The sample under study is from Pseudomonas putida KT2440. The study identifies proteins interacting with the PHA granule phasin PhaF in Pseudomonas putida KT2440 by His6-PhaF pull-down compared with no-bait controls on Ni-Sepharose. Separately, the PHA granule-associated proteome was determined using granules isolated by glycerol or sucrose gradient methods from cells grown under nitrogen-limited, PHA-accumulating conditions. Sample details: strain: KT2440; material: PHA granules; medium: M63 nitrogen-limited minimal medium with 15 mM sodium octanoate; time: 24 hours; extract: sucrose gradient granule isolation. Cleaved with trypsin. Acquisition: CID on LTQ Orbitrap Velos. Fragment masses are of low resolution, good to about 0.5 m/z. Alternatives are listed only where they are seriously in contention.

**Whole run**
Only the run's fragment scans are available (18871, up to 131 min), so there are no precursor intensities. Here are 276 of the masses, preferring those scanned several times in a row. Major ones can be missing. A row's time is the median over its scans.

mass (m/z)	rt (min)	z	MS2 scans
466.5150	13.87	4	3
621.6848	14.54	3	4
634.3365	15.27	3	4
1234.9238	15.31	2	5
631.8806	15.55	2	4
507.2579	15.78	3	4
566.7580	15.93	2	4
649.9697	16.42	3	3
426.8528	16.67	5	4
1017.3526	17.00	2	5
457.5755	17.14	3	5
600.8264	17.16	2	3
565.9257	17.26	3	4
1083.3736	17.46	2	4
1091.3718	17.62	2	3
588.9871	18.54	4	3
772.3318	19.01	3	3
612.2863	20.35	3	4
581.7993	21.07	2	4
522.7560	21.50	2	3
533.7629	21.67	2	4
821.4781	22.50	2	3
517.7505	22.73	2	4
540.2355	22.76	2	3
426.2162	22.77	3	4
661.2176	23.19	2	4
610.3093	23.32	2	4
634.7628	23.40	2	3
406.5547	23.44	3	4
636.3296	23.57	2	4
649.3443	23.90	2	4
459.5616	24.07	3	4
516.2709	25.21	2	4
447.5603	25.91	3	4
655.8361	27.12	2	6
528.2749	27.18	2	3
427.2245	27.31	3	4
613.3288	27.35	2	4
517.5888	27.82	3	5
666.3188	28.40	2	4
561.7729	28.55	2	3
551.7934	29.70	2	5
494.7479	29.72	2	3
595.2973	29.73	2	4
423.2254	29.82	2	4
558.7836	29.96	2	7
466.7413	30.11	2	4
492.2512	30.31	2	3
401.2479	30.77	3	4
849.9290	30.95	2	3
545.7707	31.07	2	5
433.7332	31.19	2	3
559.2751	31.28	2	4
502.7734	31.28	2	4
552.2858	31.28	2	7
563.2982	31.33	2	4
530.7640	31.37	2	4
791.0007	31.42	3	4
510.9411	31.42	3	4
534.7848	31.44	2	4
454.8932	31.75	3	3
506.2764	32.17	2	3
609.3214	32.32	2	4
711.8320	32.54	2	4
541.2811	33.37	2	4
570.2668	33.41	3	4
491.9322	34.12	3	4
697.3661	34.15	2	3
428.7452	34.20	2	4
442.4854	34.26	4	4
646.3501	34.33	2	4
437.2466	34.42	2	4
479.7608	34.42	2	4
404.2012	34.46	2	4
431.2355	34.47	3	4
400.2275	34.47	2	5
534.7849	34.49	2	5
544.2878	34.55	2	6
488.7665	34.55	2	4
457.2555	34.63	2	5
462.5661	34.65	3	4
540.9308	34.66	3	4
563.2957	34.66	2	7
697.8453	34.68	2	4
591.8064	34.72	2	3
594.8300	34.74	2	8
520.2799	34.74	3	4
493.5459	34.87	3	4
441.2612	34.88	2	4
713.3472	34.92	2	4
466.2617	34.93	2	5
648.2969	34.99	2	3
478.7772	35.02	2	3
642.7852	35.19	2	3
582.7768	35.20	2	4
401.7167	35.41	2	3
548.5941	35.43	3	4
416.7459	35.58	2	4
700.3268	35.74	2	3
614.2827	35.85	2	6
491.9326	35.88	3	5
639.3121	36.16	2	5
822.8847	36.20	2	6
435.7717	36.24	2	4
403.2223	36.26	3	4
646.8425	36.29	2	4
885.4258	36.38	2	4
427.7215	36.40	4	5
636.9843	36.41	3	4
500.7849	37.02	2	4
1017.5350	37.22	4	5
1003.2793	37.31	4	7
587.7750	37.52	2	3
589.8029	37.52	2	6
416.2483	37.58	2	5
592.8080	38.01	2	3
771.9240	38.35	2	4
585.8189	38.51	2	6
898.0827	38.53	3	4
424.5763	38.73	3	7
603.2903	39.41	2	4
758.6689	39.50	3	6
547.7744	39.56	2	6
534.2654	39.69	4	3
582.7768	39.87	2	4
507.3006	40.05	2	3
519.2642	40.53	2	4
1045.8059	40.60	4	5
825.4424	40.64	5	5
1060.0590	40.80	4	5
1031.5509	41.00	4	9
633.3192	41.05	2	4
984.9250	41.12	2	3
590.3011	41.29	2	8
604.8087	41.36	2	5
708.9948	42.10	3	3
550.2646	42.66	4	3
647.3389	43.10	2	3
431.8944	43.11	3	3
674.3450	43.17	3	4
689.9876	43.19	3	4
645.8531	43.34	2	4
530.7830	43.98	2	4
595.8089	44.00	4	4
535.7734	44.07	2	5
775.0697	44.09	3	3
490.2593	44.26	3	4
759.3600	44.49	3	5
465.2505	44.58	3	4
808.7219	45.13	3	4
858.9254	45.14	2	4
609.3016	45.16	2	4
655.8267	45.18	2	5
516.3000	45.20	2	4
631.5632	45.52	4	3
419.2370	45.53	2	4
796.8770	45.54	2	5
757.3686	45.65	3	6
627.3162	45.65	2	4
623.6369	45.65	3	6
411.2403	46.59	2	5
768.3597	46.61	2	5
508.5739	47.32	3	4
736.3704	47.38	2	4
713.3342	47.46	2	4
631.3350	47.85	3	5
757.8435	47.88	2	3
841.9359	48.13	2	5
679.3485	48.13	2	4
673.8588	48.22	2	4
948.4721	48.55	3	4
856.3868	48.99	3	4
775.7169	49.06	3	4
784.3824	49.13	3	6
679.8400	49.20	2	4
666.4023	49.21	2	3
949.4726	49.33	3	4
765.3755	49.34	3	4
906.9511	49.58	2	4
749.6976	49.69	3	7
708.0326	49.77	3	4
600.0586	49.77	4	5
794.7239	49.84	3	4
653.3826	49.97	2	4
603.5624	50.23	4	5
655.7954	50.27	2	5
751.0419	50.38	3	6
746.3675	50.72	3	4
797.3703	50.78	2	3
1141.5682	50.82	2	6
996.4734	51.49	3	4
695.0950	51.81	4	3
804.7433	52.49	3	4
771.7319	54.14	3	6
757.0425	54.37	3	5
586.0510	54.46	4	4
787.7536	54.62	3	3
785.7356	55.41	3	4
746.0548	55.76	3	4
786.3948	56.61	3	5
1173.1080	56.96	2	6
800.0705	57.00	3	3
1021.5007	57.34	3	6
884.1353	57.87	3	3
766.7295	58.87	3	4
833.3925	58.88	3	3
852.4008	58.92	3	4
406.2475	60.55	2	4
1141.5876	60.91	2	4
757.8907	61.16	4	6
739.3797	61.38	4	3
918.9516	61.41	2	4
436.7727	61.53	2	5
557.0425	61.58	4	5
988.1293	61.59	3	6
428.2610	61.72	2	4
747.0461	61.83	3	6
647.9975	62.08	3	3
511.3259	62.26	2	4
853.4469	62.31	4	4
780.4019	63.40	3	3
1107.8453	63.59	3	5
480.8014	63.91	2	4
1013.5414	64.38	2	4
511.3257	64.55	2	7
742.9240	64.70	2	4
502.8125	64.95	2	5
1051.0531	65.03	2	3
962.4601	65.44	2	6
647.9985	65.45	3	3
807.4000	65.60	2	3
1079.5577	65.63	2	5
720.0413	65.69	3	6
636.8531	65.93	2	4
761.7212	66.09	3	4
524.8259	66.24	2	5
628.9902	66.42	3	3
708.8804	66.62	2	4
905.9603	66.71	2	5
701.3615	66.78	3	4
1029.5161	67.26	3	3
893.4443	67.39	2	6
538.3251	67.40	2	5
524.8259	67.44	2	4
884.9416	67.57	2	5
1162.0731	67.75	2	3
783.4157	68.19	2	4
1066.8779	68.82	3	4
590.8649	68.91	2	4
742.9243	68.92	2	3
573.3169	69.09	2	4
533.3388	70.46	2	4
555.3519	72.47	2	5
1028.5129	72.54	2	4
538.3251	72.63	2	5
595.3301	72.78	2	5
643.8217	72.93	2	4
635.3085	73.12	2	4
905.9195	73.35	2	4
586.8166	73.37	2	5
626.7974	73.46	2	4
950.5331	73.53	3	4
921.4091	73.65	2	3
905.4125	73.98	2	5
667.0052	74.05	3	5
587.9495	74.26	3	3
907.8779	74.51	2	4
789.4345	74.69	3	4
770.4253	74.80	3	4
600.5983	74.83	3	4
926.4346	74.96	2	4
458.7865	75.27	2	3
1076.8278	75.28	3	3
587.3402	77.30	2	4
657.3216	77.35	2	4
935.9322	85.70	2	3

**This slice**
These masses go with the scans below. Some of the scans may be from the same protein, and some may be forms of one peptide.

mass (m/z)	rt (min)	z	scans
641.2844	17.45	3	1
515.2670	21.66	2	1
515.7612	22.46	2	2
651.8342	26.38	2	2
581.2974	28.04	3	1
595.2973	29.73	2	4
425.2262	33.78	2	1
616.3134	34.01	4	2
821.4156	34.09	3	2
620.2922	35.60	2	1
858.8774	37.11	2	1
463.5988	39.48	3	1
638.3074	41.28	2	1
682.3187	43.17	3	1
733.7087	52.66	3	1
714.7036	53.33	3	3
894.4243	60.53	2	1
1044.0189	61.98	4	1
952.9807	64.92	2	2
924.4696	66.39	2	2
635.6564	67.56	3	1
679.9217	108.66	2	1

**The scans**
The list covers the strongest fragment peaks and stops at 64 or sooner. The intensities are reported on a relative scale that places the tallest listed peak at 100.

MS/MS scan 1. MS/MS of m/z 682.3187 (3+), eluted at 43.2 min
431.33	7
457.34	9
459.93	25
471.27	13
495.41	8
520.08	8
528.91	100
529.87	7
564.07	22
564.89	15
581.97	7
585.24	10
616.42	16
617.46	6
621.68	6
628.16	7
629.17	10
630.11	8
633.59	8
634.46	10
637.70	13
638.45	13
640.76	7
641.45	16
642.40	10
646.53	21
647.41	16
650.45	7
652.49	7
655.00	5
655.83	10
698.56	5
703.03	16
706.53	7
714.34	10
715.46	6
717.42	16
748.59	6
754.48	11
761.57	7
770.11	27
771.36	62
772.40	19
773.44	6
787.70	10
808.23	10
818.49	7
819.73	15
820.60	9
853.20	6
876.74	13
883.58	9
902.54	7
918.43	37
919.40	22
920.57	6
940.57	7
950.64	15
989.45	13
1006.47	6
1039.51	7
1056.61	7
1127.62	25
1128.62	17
First choice: IGVAGPM[+15.9949]TGANAAFGEQYM[+15.9949]K (confidence 90%)
Protein: Branched-chain amino acid ABC transporter, periplasmic amino acid-binding protein (BraC-like) (PP_4867, Q88DF8)
Identified fragments: y3+ 457.34 | y7++ 459.93 | b6+ or y8++ 495.41 | b12++ 528.91 | y4+ 585.24 | b14++ 637.70 | y5+ 714.34 | y5+ 13C 715.46 | y6+ 771.36 | y6+ 13C 772.40 | b18++ 876.74 | y7+ 918.43 | y7+ 13C 919.40 | y8+ 989.45 | b12-NH3+ 1039.51 | b12+ 1056.61 | b13+ 1127.62 | b13+ 13C 1128.62

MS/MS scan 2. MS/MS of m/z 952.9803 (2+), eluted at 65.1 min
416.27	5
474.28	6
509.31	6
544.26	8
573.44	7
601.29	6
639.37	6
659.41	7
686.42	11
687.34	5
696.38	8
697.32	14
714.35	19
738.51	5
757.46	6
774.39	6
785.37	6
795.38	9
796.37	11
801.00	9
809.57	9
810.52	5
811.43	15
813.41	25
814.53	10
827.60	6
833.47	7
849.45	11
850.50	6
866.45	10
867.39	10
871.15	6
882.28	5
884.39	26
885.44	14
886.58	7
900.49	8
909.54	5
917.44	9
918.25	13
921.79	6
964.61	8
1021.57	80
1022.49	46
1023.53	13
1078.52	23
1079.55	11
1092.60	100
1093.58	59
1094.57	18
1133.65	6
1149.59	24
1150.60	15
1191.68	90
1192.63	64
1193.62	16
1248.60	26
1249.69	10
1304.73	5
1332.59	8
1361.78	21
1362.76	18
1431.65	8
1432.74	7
First choice: DD[+57.0215]QQGIVAGDYIVDVLK (confidence 55%); else D[+57.0215]DQQGIVAGDYIVDVLK (confidence 15%)
The fragments leave the site open.
Protein: Branched-chain amino acid ABC transporter, periplasmic amino acid-binding protein (BraC-like) (PP_4867, Q88DF8), if the peptide is right
Identified fragments (top candidate): b3+ 416.27 | y4+ 474.28 | b4+ 544.26 | y5+ 573.44 | b5+ 601.29 | y6+ 686.42 | y6+ 13C 687.34 | b6-H2O+ 696.38 | b6-NH3+ 697.32 | b6+ 714.35 | a7+ 785.37 | b7-H2O+ 795.38 | b7-NH3+ 796.37 | y15++ 809.57 | b7+ 813.41 | b7+ 13C 814.53 | y7+ 849.45 | y7+ 13C 850.50 | b8-H2O+ 866.45 | b8-NH3+ 867.39 | b8+ 884.39 | b8+ 13C 885.44 | y8+ 964.61 | y9+ 1021.57 | y9+ 13C 1022.49 | y10+ 1092.60 | y10+ 13C 1093.58 | y11+ 1191.68 | y11+ 13C 1192.63 | y12+ 1304.73 | b12+ 1332.59 | y13+ 1361.78 | y13+ 13C 1362.76 | b13+ 1431.65 | b13+ 13C 1432.74

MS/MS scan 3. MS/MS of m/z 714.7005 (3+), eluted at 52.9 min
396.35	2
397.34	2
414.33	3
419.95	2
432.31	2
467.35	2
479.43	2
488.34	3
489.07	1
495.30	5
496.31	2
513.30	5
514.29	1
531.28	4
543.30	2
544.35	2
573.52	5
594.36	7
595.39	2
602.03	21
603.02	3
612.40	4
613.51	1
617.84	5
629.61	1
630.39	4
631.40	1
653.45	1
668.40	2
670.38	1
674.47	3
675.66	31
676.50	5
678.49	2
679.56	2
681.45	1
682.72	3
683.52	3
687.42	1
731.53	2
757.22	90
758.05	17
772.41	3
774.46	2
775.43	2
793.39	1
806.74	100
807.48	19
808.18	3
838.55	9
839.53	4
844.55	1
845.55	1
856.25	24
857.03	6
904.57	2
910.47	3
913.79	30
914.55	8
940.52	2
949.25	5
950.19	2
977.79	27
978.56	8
First choice: STGADVVYFGGLHPEAGPLVR (confidence 99%)
Protein: Branched-chain amino acid ABC transporter, periplasmic amino acid-binding protein (BraC-like) (PP_4867, Q88DF8)
Identified fragments: b6-H2O+ 513.30 | b6-H2O+ 13C 514.29 | b6+ 531.28 | y11++ 573.52 | y12++ 602.03 | b7+ 630.39 | b7+ 13C 631.40 | y13++ 675.66 | y14++ 757.22 | y15++ 806.74 | y8+ 838.55 | y8+ 13C 839.53 | y16++ 856.25 | y17++ 913.79 | y18++ 949.25 | y19++ 977.79

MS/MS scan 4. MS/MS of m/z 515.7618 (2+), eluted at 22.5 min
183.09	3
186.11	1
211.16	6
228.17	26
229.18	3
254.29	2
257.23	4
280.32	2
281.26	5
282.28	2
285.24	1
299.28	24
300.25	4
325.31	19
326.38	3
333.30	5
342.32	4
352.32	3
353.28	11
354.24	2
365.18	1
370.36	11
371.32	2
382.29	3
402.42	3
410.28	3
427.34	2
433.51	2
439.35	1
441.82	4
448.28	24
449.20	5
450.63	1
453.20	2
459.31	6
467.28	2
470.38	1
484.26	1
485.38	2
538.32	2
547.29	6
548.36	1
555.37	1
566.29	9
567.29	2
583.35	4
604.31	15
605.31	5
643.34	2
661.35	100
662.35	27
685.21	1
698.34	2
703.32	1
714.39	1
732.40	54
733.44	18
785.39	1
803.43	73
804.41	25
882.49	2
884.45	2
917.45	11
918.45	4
First choice: INAAGGVN[+0.9840]GEK (confidence 99%)
Protein: Branched-chain amino acid ABC transporter, periplasmic amino acid-binding protein (BraC-like) (PP_4867, Q88DF8)
Identified fragments: b2-NH3+ 211.16 | b2+ 228.17 | b3-H2O+ 281.26 | b3+ 299.28 | y3+ 333.30 | a4+ 342.32 | b4-H2O+ 352.32 | b4-NH3+ 353.28 | b4-NH3+ 13C 354.24 | b4+ 370.36 | b4+ 13C 371.32 | y9++ 402.42 | b5-NH3+ 410.28 | b5+ 427.34 | y4+ 448.28 | y4+ 13C 449.20 | y10++ 459.31 | b6-NH3+ 467.28 | b6+ 484.26 | y5+ 547.29 | y5+ 13C 548.36 | b7-NH3+ 566.29 | b7-NH3+ 13C 567.29 | b7+ 583.35 | y6+ 604.31 | y6+ 13C 605.31 | y7-H2O+ 643.34 | y7+ 661.35 | y7+ 13C 662.35 | b8+ 698.34 | y8+ 732.40 | y8+ 13C 733.44 | y9+ 803.43 | y9+ 13C 804.41 | b10+ 884.45 | y10+ 917.45 | y10+ 13C 918.45

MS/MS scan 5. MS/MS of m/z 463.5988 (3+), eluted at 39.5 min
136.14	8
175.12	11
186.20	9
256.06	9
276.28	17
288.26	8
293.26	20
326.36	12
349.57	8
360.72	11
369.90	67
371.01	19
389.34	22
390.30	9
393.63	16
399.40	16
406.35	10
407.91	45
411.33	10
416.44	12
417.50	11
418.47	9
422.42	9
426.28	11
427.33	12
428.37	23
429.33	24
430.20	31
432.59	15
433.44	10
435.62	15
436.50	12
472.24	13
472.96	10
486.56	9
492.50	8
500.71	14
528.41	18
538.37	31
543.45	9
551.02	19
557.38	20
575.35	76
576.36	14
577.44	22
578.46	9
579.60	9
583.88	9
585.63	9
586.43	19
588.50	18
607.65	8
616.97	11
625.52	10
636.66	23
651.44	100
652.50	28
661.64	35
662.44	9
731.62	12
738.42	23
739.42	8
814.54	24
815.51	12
First choice: [+57.0215]-GVKPVLYEGLTR (confidence 50%); else GVK[+57.0215]PVLYEGLTR (confidence 15%)
The fragments leave the site open.
Protein: Branched-chain amino acid ABC transporter, periplasmic amino acid-binding protein (BraC-like) (PP_4867, Q88DF8), if the peptide is right
Identified fragments (top candidate): immonium Y 136.14 | y1+ 175.12 | a2+ 186.20 | y2+ 276.28 | b6++ 326.36 | y6++ 369.90 | y3+ 389.34 | b7++ 407.91 | a4+ 411.33 | y7++ 426.28 | y4-NH3+ 429.33 | b8++ 472.24 | b5+ 538.37 | b10++ or y5-H2O+ 557.38 | y5+ 575.35 | y5+ 13C 576.36 | y10++ 588.50 | b6+ 651.44 | b6+ 13C 652.50 | y6+ 738.42 | y6+ 13C 739.42 | b7+ 814.54 | b7+ 13C 815.51

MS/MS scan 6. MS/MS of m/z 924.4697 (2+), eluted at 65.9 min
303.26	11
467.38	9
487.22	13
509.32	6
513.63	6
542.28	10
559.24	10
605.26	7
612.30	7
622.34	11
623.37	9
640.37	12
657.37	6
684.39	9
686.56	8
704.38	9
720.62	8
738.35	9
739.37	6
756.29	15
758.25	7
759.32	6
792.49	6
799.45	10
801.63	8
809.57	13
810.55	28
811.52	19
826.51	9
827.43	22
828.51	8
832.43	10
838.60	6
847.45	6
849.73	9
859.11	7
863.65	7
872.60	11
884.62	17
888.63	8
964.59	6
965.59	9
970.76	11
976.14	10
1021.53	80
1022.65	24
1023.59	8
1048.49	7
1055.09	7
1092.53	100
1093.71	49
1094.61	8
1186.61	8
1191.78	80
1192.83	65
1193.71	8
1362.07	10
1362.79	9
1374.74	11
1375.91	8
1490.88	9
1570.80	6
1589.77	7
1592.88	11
First choice: DDQQGIVAGDYIVDVLK (confidence 99%)
Protein: Branched-chain amino acid ABC transporter, periplasmic amino acid-binding protein (BraC-like) (PP_4867, Q88DF8)
Identified fragments: b4+ 487.22 | b6-NH3+ 640.37 | b6+ 657.37 | y6+ 686.56 | b7-H2O+ 738.35 | b7+ 756.29 | a8+ 799.45 | y15++ or b8-H2O+ 809.57 | b8+ 827.43 | b8+ 13C 828.51 | y7-NH3+ 832.43 | y7+ 849.73 | b9+ 884.62 | y8+ 964.59 | y9+ 1021.53 | y9+ 13C 1022.65 | y10+ 1092.53 | y10+ 13C 1093.71 | y11+ 1191.78 | y11+ 13C 1192.83 | b13+ 1374.74 | b13+ 13C 1375.91 | b15-H2O+ 1570.80

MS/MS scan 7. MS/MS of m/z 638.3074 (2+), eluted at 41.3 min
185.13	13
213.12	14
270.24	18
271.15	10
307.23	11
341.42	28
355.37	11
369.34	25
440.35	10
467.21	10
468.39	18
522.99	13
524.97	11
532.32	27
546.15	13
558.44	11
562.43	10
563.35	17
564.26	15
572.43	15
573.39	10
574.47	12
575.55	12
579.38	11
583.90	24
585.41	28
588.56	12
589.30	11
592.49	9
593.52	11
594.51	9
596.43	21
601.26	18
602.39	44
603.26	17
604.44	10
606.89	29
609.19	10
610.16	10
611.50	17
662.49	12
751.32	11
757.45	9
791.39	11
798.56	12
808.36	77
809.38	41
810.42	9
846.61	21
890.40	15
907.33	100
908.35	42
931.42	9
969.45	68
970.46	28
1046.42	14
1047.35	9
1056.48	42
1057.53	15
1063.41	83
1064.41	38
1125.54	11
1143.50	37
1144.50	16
First choice: VIGVVGHFC[+57.0215]SSN (confidence 99%)
Protein: Branched-chain amino acid ABC transporter, periplasmic amino acid-binding protein (BraC-like) (PP_4867, Q88DF8)
Identified fragments: a2+ 185.13 | b2+ 213.12 | b3+ 270.24 | y3+ 307.23 | b4+ 369.34 | a5+ 440.35 | y4+ 467.21 | b5+ 468.39 | y10++ 532.32 | b7+ 662.49 | y6+ 751.32 | b8-H2O+ 791.39 | y7+ 808.36 | y8+ 907.33 | y8+ 13C 908.35 | b9+ 969.45 | b9+ 13C 970.46 | y10-NH3+ 1046.42 | y10-NH3+ 13C 1047.35 | b10+ 1056.48 | b10+ 13C 1057.53 | y10+ 1063.41 | y10+ 13C 1064.41 | b11-H2O+ 1125.54 | b11+ 1143.50 | b11+ 13C 1144.50

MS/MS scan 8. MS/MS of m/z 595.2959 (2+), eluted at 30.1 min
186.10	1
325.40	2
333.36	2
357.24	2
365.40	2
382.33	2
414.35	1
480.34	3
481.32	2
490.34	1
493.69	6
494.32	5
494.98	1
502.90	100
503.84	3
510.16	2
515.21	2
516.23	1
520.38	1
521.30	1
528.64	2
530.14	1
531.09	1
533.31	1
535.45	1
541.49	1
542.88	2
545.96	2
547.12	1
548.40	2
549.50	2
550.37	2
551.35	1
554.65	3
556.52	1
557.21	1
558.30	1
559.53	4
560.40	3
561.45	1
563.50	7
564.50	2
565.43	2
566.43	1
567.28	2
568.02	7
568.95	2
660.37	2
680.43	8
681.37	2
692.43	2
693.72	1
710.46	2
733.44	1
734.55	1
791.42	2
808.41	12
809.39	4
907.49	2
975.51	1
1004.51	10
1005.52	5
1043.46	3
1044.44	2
First choice: ANPVQTVM[+15.9949]GEK (confidence 99%)
Protein: Branched-chain amino acid ABC transporter, periplasmic amino acid-binding protein (BraC-like) (PP_4867, Q88DF8)
Identified fragments: b4+ 382.33 | y4+ 480.34 | y9++ 502.90 | b5+ 510.16 | y6+ 680.43 | y6+ 13C 681.37 | y7+ 808.41 | y7+ 13C 809.39 | y9+ 1004.51 | y9+ 13C 1005.52 | b10+ 1043.46 | b10+ 13C 1044.44

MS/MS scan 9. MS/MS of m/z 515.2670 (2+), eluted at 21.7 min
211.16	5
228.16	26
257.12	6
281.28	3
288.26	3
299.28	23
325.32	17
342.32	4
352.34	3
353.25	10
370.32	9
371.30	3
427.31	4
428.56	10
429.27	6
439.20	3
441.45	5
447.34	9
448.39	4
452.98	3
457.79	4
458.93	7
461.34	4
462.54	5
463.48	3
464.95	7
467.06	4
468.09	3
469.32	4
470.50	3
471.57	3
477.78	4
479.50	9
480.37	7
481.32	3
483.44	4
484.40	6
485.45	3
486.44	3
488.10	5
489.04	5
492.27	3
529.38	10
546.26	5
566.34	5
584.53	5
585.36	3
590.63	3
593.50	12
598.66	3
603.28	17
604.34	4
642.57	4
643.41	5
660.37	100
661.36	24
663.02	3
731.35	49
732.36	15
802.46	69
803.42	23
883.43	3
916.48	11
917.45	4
Relative to scan 4, this peptide measures about 0.99 Da lighter. Shared peaks include scan 4's b2+, b3+, b4+, b5+ and b6+.
First choice: INAAGGVNGEK (confidence 99%)
Protein: Branched-chain amino acid ABC transporter, periplasmic amino acid-binding protein (BraC-like) (PP_4867, Q88DF8)
Identified fragments: b2-NH3+ 211.16 | b2+ 228.16 | b3-H2O+ 281.28 | b3+ 299.28 | a4+ 342.32 | b4-H2O+ 352.34 | b4-NH3+ 353.25 | b4+ 370.32 | b4+ 13C 371.30 | b5+ 427.31 | y4-H2O+ 429.27 | y4+ 447.34 | b6+ 484.40 | y5-NH3+ 529.38 | y5+ 546.26 | b7-NH3+ 566.34 | y6+ 603.28 | y6+ 13C 604.34 | y7-NH3+ 643.41 | y7+ 660.37 | y7+ 13C 661.36 | y8+ 731.35 | y8+ 13C 732.36 | y9+ 802.46 | y9+ 13C 803.42 | b10+ 883.43 | y10+ 916.48 | y10+ 13C 917.45

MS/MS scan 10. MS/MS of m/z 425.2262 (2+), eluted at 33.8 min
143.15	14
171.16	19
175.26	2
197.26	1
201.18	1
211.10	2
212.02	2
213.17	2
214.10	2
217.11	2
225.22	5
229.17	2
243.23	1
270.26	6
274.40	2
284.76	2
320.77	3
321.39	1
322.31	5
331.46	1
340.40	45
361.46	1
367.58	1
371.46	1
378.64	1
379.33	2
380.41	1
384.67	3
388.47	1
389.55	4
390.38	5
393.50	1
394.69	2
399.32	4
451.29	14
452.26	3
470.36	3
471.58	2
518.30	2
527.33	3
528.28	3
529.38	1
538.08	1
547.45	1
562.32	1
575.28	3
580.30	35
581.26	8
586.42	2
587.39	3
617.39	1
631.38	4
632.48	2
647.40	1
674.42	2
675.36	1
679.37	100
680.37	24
First choice: AVVEEFR (confidence 99%)
Protein: Branched-chain amino acid ABC transporter, periplasmic amino acid-binding protein (BraC-like) (PP_4867, Q88DF8)
Identified fragments: a2+ 143.15 | b2+ 171.16 | y1+ 175.26 | b3+ 270.26 | y2+ 322.31 | y5++ 340.40 | b4+ 399.32 | y3+ 451.29 | y3+ 13C 452.26 | b5+ 528.28 | b5+ 13C 529.38 | y4+ 580.30 | y4+ 13C 581.26 | y5+ 679.37 | y5+ 13C 680.37

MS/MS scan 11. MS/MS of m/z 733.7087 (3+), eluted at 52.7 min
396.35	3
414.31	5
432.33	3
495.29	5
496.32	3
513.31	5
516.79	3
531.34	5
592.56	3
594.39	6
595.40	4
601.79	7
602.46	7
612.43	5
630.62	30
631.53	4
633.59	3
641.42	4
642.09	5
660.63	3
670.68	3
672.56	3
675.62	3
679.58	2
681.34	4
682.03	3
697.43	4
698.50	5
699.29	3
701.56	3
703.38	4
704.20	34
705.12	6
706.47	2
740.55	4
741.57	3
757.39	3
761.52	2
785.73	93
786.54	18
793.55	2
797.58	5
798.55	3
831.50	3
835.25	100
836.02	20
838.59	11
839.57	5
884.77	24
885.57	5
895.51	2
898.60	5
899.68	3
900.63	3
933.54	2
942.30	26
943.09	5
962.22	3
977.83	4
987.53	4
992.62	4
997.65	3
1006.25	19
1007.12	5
Compared with scan 3, the neutral mass is about 57.02 Da heavier. The peaks in common include scan 3's b6+ and y8+. Moved by the same mass, divided by the ion's charge: that scan's y12++ to 630.62, y13++ to 704.20, y14++ to 785.73, y15++ to 835.25, y16++ to 884.77.
First choice: STGADVVYFGGLH[+57.0215]PEAGPLVR (confidence 60%); else STGADVVYFGGLHPE[+57.0215]AGPLVR (confidence 10%)
The fragments leave the site open.
Protein: Branched-chain amino acid ABC transporter, periplasmic amino acid-binding protein (BraC-like) (PP_4867, Q88DF8), if the peptide is right
Identified fragments (top candidate): b5+ 432.33 | b6+ 531.34 | y12++ 630.62 | y13++ 704.20 | y14++ 785.73 | b8+ 793.55 | y15++ 835.25 | y8+ 838.59 | y8+ 13C 839.57 | y16++ 884.77 | y17++ 942.30 | y19++ 1006.25

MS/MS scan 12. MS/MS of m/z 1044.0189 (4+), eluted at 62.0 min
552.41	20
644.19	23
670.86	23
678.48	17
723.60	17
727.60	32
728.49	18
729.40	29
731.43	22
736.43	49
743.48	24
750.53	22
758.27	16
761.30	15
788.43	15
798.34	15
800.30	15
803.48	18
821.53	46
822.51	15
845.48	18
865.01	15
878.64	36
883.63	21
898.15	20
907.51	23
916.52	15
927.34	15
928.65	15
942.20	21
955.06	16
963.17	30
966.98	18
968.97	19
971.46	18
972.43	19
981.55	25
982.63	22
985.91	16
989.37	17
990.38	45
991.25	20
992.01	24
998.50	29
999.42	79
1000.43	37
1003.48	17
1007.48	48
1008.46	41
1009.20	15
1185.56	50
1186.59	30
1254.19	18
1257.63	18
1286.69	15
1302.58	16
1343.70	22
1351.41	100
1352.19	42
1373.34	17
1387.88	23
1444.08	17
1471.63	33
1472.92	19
First choice: VIGVVGHFC[+57.0215]SSNTIPASEVYDEAGVIAITPGSTNPQVTER selected as M+1 (confidence 55%)
Protein: Branched-chain amino acid ABC transporter, periplasmic amino acid-binding protein (BraC-like) (PP_4867, Q88DF8), if the peptide is right
Identified fragments: y6+ 729.40 | b14++ 736.43 | y8-NH3+ 927.34 | b18++ 928.65 | y11+ 1185.56 | y11+ 13C 1186.59 | b12+ 1257.63 | y12+ 1286.69 | y25++ 1302.58 | y26++ 1351.41 | b28++ 1444.08 | b14+ 1471.63

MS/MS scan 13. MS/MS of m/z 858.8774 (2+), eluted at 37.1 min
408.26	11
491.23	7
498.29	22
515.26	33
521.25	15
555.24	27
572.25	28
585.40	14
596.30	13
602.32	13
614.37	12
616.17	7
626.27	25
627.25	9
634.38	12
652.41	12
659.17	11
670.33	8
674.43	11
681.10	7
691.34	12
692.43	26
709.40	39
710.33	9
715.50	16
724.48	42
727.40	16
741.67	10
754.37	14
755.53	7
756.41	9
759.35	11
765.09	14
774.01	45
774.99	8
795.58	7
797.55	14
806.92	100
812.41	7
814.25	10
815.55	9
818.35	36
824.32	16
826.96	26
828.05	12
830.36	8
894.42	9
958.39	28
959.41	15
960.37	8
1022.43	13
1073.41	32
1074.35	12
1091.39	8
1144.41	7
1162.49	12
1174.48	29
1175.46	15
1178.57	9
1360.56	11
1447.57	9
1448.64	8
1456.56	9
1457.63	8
First choice: GIVSGETDGM[+15.9949]QAFM[+15.9949]GGK (confidence 99%)
Protein: SCP2 domain-containing protein (PP_3924, Q88G02)
Identified fragments: y4+ 408.26 | a6+ 515.26 | y5+ 555.24 | a7+ 616.17 | y6+ or b7-H2O+ 626.27 | y12++ 652.41 | y13++ 681.10 | y14++ 724.48 | y7+ 754.37 | y7+ 13C 755.53 | b8+ 759.35 | y15++ 774.01 | y16++ 830.36 | y9+ 958.39 | y9+ 13C 959.41 | y10+ 1073.41 | y10+ 13C 1074.35 | b11+ 1091.39 | b12-H2O+ 1144.41 | b12+ 1162.49 | y11+ 1174.48 | y11+ 13C 1175.46 | y13+ 1360.56 | y14+ 1447.57 | y14+ 13C 1448.64 | b14+ 1456.56 | b14+ 13C 1457.63

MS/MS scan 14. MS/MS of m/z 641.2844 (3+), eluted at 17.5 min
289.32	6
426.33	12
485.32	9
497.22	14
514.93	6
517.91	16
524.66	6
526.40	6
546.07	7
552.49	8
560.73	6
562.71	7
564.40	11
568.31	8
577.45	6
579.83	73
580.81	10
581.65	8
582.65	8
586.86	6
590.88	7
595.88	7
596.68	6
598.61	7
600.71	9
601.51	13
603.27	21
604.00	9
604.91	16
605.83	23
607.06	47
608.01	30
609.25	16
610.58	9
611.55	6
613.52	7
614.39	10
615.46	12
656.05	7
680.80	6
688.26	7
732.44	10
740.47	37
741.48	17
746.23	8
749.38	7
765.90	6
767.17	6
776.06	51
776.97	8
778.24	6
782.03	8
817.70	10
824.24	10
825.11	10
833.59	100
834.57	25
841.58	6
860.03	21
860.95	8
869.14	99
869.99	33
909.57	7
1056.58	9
First choice: NAADASQHASGASEQAHGGR (confidence 99%)
Protein: Methyl-accepting chemotaxis protein McpA (mcpA, Q88KP1)
Identified fragments: y3+ 289.32 | y4+ 426.33 | y10++ 485.32 | y5+ 497.22 | y16+++ 517.91 | y12++ or b18+++ 564.40 | y18+++ 579.83 | y15++ 740.47 | y16++ 776.06 | b8-NH3+ 778.24 | b17++ 817.70 | y17++ 833.59 | y8+ 841.58 | y18-H2O++ 860.03 | y18++ 869.14 | y11+ 1056.58

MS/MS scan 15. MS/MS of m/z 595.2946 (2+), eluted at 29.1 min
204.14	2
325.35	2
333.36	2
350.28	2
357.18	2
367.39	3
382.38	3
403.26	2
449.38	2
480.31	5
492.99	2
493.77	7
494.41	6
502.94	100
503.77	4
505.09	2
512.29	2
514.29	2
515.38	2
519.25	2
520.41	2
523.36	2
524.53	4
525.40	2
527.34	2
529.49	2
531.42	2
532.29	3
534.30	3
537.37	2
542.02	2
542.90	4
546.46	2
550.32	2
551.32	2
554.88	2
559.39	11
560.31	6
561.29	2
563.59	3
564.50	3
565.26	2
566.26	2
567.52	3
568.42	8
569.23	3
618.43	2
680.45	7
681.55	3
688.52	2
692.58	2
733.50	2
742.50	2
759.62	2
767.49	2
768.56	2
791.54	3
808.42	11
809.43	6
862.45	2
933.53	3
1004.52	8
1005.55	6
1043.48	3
Same precursor as scan 8. The peaks in common include that scan's b4+, b10+, y4+, y6+, y7+, y9+ and y9++.
First choice: ANPVQTVM[+15.9949]GEK (confidence 99%)
Protein: Branched-chain amino acid ABC transporter, periplasmic amino acid-binding protein (BraC-like) (PP_4867, Q88DF8)
Identified fragments: b4+ 382.38 | y4+ 480.31 | y9++ 502.94 | y6+ 680.45 | y6+ 13C 681.55 | y7+ 808.42 | y7+ 13C 809.43 | y9+ 1004.52 | y9+ 13C 1005.55 | b10+ 1043.48

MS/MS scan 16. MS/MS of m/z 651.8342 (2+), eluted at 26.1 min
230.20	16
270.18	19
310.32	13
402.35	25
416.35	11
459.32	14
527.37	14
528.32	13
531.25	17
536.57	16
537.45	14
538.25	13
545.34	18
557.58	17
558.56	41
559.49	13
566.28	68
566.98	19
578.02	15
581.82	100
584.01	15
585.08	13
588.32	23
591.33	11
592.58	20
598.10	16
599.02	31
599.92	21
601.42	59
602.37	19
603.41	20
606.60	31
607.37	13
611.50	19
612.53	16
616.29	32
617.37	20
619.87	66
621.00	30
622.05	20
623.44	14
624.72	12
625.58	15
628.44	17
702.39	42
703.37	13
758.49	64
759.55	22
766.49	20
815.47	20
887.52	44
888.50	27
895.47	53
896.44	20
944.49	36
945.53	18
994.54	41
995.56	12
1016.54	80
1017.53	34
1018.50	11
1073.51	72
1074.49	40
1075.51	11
First choice: TKE[+57.0215]EINELNR (confidence 55%); else TKEE[+57.0215]INELNR (confidence 5%); else TK[+57.0215]EEINELNR (confidence 5%)
The fragments leave the site open.
Identified fragments (top candidate): b2+ 230.20 | y3+ 402.35 | b3+ 416.35 | b4-H2O+ 527.37 | y4+ 531.25 | b4+ 545.34 | y9++ 601.42 | y6+ 758.49 | y6+ 13C 759.55 | y7+ 887.52 | y7+ 13C 888.50 | y8+ 1073.51 | y8+ 13C 1074.49

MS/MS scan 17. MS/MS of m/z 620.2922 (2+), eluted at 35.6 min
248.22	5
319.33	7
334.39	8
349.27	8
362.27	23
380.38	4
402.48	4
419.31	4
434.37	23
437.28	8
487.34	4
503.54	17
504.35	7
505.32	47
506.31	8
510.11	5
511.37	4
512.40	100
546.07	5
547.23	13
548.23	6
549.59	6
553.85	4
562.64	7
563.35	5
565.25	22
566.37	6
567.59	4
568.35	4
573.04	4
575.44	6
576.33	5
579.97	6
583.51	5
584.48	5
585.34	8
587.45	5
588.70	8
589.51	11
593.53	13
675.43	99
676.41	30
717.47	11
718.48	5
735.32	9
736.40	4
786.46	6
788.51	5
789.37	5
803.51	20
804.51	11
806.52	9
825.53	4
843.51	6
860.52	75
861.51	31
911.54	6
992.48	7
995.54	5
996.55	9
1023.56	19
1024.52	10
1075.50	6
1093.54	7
First choice: DTYGQGLADATK (confidence 99%)
Protein: Branched-chain amino acid ABC transporter, periplasmic amino acid-binding protein (BraC-like) (PP_4867, Q88DF8)
Identified fragments: y2+ 248.22 | y3+ 319.33 | b3-H2O+ 362.27 | b4-H2O+ 419.31 | y4+ 434.37 | b4+ 437.28 | y5-H2O+ 487.34 | y10-H2O++ 503.54 | y5+ 505.32 | y5+ 13C 506.31 | y10++ 512.40 | b5-H2O+ 547.23 | b5+ 565.25 | b5+ 13C 566.37 | y7+ 675.43 | y7+ 13C 676.41 | b7-H2O+ 717.47 | b7+ 735.32 | b7+ 13C 736.40 | y8-NH3+ 786.46 | b8-H2O+ 788.51 | y8+ 803.51 | y8+ 13C 804.51 | b8+ 806.52 | y9-NH3+ 843.51 | y9+ 860.52 | y9+ 13C 861.51 | b10+ 992.48 | y10+ 1023.56 | y10+ 13C 1024.52 | b11-H2O+ 1075.50 | b11+ 1093.54

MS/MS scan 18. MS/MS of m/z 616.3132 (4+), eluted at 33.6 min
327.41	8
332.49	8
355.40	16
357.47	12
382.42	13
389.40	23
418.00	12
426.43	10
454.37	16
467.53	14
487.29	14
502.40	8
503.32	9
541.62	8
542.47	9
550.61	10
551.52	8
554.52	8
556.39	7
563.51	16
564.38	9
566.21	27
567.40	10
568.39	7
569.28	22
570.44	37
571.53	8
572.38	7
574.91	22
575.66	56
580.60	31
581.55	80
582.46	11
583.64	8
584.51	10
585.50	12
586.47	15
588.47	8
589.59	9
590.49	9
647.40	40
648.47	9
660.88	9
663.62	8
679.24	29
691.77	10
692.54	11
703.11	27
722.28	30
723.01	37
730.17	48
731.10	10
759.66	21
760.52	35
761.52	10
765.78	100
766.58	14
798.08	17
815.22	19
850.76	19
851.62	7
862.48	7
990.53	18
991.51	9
First choice: APEGEAAHAVAPAAHPVRDEEPKL (confidence 95%)
Protein: Lipase (PP_4168, Q88FD0)
Identified fragments: b8++ 382.42 | y13++ or y6+ 730.17 | y14++ or y22+++ 765.78 | y15++ 815.22 | y16++ 850.76

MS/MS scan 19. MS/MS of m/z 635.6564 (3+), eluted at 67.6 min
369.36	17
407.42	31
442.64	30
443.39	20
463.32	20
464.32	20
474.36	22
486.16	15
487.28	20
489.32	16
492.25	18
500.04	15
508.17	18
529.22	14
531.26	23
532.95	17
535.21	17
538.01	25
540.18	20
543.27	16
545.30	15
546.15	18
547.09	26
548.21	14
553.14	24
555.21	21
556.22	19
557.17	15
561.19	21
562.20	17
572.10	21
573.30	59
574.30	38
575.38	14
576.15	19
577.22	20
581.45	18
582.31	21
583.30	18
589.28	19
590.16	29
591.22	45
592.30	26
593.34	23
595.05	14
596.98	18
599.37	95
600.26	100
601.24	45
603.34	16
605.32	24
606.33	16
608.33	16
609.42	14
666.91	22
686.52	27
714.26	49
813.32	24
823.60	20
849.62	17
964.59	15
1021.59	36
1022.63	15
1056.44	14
Relative to scan 6, this peptide measures about 57.02 Da heavier. Shared peaks include scan 6's y6+, y7+, y8+ and y9+. Shifted by that mass: that scan's b6+ to 714.26, b7+ to 813.32.
First choice: [+57.0215]-DDQQGIVAGDYIVDVLK (confidence 50%); else DD[+57.0215]QQGIVAGDYIVDVLK (confidence 10%); else D[+57.0215]DQQGIVAGDYIVDVLK (confidence 10%)
The fragments leave the site open.
Protein: Branched-chain amino acid ABC transporter, periplasmic amino acid-binding protein (BraC-like) (PP_4867, Q88DF8), if the peptide is right
Identified fragments (top candidate): b8++ 442.64 | y4+ 474.36 | y10++ 547.09 | y5+ 573.30 | b12++ 666.91 | y6+ 686.52 | b6+ 714.26 | b7+ 813.32 | b15++ 823.60 | y7+ 849.62 | y8+ 964.59 | y9+ 1021.59 | y9+ 13C 1022.63 | b10+ 1056.44

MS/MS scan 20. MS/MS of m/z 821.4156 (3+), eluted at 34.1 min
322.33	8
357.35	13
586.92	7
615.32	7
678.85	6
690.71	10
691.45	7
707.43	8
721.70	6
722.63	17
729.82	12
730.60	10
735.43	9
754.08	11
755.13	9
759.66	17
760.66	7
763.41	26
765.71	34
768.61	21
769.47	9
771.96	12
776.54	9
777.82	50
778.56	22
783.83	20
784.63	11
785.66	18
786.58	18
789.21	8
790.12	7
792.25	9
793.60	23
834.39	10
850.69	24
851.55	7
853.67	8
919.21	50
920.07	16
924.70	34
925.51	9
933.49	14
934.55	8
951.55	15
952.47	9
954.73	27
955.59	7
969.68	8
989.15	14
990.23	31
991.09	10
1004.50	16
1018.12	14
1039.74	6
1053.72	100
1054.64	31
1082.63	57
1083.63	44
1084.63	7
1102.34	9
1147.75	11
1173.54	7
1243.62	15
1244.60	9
First choice: APEGEAAHAVAPAAHPVRDEEPKL (confidence 99%)
Protein: Lipase (PP_4168, Q88FD0)
Identified fragments: y3+ 357.35 | b13++ 586.92 | y5+ 615.32 | y21+++ 722.63 | b8+ 763.41 | y14++ or y22+++ 765.71 | b23+++ 777.82 | b17++ 789.21 | b9+ 834.39 | y16++ 850.69 | y17++ 919.21 | b19++ 924.70 | b10+ 933.49 | b10+ 13C 934.55 | y18++ 954.73 | b20++ 989.15 | y19++ 990.23 | b11+ 1004.50 | b21++ 1053.72 | y9+ 1082.63 | y9+ 13C 1083.63 | b22++ 1102.34 | y22++ 1147.75 | b14+ 1243.62 | b14+ 13C 1244.60

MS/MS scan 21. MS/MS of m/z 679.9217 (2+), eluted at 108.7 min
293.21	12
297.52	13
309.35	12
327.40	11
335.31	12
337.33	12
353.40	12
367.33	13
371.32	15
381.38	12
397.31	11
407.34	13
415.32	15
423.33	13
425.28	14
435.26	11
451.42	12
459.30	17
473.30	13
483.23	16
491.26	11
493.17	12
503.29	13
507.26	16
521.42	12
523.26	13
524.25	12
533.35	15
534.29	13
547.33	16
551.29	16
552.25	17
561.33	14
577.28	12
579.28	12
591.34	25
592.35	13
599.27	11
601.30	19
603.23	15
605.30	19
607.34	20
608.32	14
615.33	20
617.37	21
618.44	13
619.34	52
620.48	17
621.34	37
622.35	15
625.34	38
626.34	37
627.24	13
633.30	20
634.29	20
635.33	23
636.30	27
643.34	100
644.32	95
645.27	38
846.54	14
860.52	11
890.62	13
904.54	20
First choice: unassigned

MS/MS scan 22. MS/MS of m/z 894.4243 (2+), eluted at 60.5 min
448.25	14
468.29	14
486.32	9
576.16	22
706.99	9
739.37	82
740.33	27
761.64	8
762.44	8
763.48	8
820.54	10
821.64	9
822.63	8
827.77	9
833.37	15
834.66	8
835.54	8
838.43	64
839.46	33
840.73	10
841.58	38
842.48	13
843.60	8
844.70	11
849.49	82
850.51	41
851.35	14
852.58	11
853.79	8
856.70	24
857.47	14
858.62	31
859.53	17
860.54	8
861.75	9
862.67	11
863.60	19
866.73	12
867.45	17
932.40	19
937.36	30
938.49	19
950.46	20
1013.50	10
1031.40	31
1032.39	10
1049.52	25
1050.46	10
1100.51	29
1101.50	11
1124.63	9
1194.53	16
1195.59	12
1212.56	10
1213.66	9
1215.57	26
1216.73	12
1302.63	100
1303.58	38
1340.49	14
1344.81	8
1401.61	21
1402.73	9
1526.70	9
First choice: GDLTVSDYVVYQWDK (confidence 99%)
Protein: Branched-chain amino acid ABC transporter, periplasmic amino acid-binding protein (BraC-like) (PP_4867, Q88DF8)
Identified fragments: y3+ 448.25 | b5-H2O+ 468.29 | b5+ 486.32 | y4+ 576.16 | y5+ 739.37 | y5+ 13C 740.33 | b8-H2O+ 833.37 | y6+ 838.43 | y6+ 13C 839.46 | b9-H2O+ 932.40 | y7+ 937.36 | y7+ 13C 938.49 | b9+ 950.46 | b10+ 1049.52 | b10+ 13C 1050.46 | y8+ 1100.51 | y8+ 13C 1101.50 | b11-H2O+ 1194.53 | b11-H2O+ 13C 1195.59 | b11+ 1212.56 | b11+ 13C 1213.66 | y9+ 1215.57 | y9+ 13C 1216.73 | y10+ 1302.63 | y10+ 13C 1303.58 | y11+ 1401.61 | y11+ 13C 1402.73 | b13+ 1526.70

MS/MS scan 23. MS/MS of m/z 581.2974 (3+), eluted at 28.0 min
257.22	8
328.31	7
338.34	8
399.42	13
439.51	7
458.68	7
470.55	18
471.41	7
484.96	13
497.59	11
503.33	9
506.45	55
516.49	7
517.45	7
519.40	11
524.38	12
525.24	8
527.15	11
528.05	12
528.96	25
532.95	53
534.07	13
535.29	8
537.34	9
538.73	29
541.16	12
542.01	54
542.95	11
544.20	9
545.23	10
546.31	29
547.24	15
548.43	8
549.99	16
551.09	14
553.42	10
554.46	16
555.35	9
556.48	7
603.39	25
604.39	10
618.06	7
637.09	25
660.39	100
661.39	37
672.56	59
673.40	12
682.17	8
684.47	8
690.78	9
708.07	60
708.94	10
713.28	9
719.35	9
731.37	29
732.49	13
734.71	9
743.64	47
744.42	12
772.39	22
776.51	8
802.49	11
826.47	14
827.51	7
Relative to scan 9, this peptide measures about 712.35 Da heavier. Recurring here: scan 9's y5+, y6+, y7+, y8+ and y9+.
First choice: GAQAAADKINAAGGVNGEK (confidence 99%)
Protein: Branched-chain amino acid ABC transporter, periplasmic amino acid-binding protein (BraC-like) (PP_4867, Q88DF8)
Identified fragments: b3+ 257.22 | b4+ 328.31 | y10++ 458.68 | b11++ 506.45 | b12++ 542.01 | y5+ 546.31 | y6+ 603.39 | y6+ 13C 604.39 | y13++ 637.09 | y7+ 660.39 | y7+ 13C 661.39 | y14++ 672.56 | y15++ 708.07 | y8+ 731.37 | y8+ 13C 732.49 | y16++ 743.64 | y9+ 802.49 | b9+ 826.47 | b9+ 13C 827.51

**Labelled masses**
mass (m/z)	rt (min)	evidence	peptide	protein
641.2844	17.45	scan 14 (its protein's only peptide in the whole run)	NAADASQHASGASEQAHGGR	mcpA (rests on one peptide)
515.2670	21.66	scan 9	INAAGGVNGEK	Branched-chain amino acid ABC transporter, periplasmic amino acid-binding protein (BraC-like) (Q88DF8)
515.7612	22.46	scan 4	INAAGGVN[+0.9840]GEK	Branched-chain amino acid ABC transporter, periplasmic amino acid-binding protein (BraC-like) (Q88DF8)
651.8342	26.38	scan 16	TKE[+57.0215]EINELNR (uncertain)	-
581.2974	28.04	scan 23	GAQAAADKINAAGGVNGEK	Branched-chain amino acid ABC transporter, periplasmic amino acid-binding protein (BraC-like) (Q88DF8)
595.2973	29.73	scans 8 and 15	ANPVQTVM[+15.9949]GEK	Branched-chain amino acid ABC transporter, periplasmic amino acid-binding protein (BraC-like) (Q88DF8)
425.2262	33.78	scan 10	AVVEEFR	Branched-chain amino acid ABC transporter, periplasmic amino acid-binding protein (BraC-like) (Q88DF8)
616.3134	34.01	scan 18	APEGEAAHAVAPAAHPVRDEEPKL	Lipase (Q88FD0)
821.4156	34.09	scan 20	APEGEAAHAVAPAAHPVRDEEPKL	Lipase (Q88FD0)
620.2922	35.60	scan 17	DTYGQGLADATK	Branched-chain amino acid ABC transporter, periplasmic amino acid-binding protein (BraC-like) (Q88DF8)
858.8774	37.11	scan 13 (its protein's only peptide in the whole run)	GIVSGETDGM[+15.9949]QAFM[+15.9949]GGK	SCP2 domain-containing protein (Q88G02) (rests on one peptide)
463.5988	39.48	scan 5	[+57.0215]-GVKPVLYEGLTR (uncertain)	Branched-chain amino acid ABC transporter, periplasmic amino acid-binding protein (BraC-like) (Q88DF8), if the peptide is right
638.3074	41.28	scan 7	VIGVVGHFC[+57.0215]SSN	Branched-chain amino acid ABC transporter, periplasmic amino acid-binding protein (BraC-like) (Q88DF8)
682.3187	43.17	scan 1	IGVAGPM[+15.9949]TGANAAFGEQYM[+15.9949]K	Branched-chain amino acid ABC transporter, periplasmic amino acid-binding protein (BraC-like) (Q88DF8)
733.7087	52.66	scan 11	STGADVVYFGGLH[+57.0215]PEAGPLVR (uncertain)	Branched-chain amino acid ABC transporter, periplasmic amino acid-binding protein (BraC-like) (Q88DF8), if the peptide is right
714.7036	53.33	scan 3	STGADVVYFGGLHPEAGPLVR	Branched-chain amino acid ABC transporter, periplasmic amino acid-binding protein (BraC-like) (Q88DF8)
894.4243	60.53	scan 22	GDLTVSDYVVYQWDK	Branched-chain amino acid ABC transporter, periplasmic amino acid-binding protein (BraC-like) (Q88DF8)
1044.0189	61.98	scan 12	VIGVVGHFC[+57.0215]SSNTIPASEVYDEAGVIAITPGSTNPQVTER selected as M+1 (uncertain)	Branched-chain amino acid ABC transporter, periplasmic amino acid-binding protein (BraC-like) (Q88DF8), if the peptide is right
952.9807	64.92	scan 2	DD[+57.0215]QQGIVAGDYIVDVLK (uncertain)	Branched-chain amino acid ABC transporter, periplasmic amino acid-binding protein (BraC-like) (Q88DF8), if the peptide is right
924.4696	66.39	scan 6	DDQQGIVAGDYIVDVLK	Branched-chain amino acid ABC transporter, periplasmic amino acid-binding protein (BraC-like) (Q88DF8)
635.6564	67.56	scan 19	[+57.0215]-DDQQGIVAGDYIVDVLK (uncertain)	Branched-chain amino acid ABC transporter, periplasmic amino acid-binding protein (BraC-like) (Q88DF8), if the peptide is right
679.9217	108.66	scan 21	unknown	-

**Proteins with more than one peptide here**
- Scans 1, 3, 4, 6, 7, 8, 9, 10, 15, 17, 22 and 23: 10 peptides of Branched-chain amino acid ABC transporter, periplasmic amino acid-binding protein (BraC-like) (PP_4867, Q88DF8). These scans cover residues 31-69, 97-108, 148-164, 175-186, 218-238, 290-296, 337-347 and 353-367 of its 378 residues. Scans 2, 5, 11, 12 and 19 may belong here too.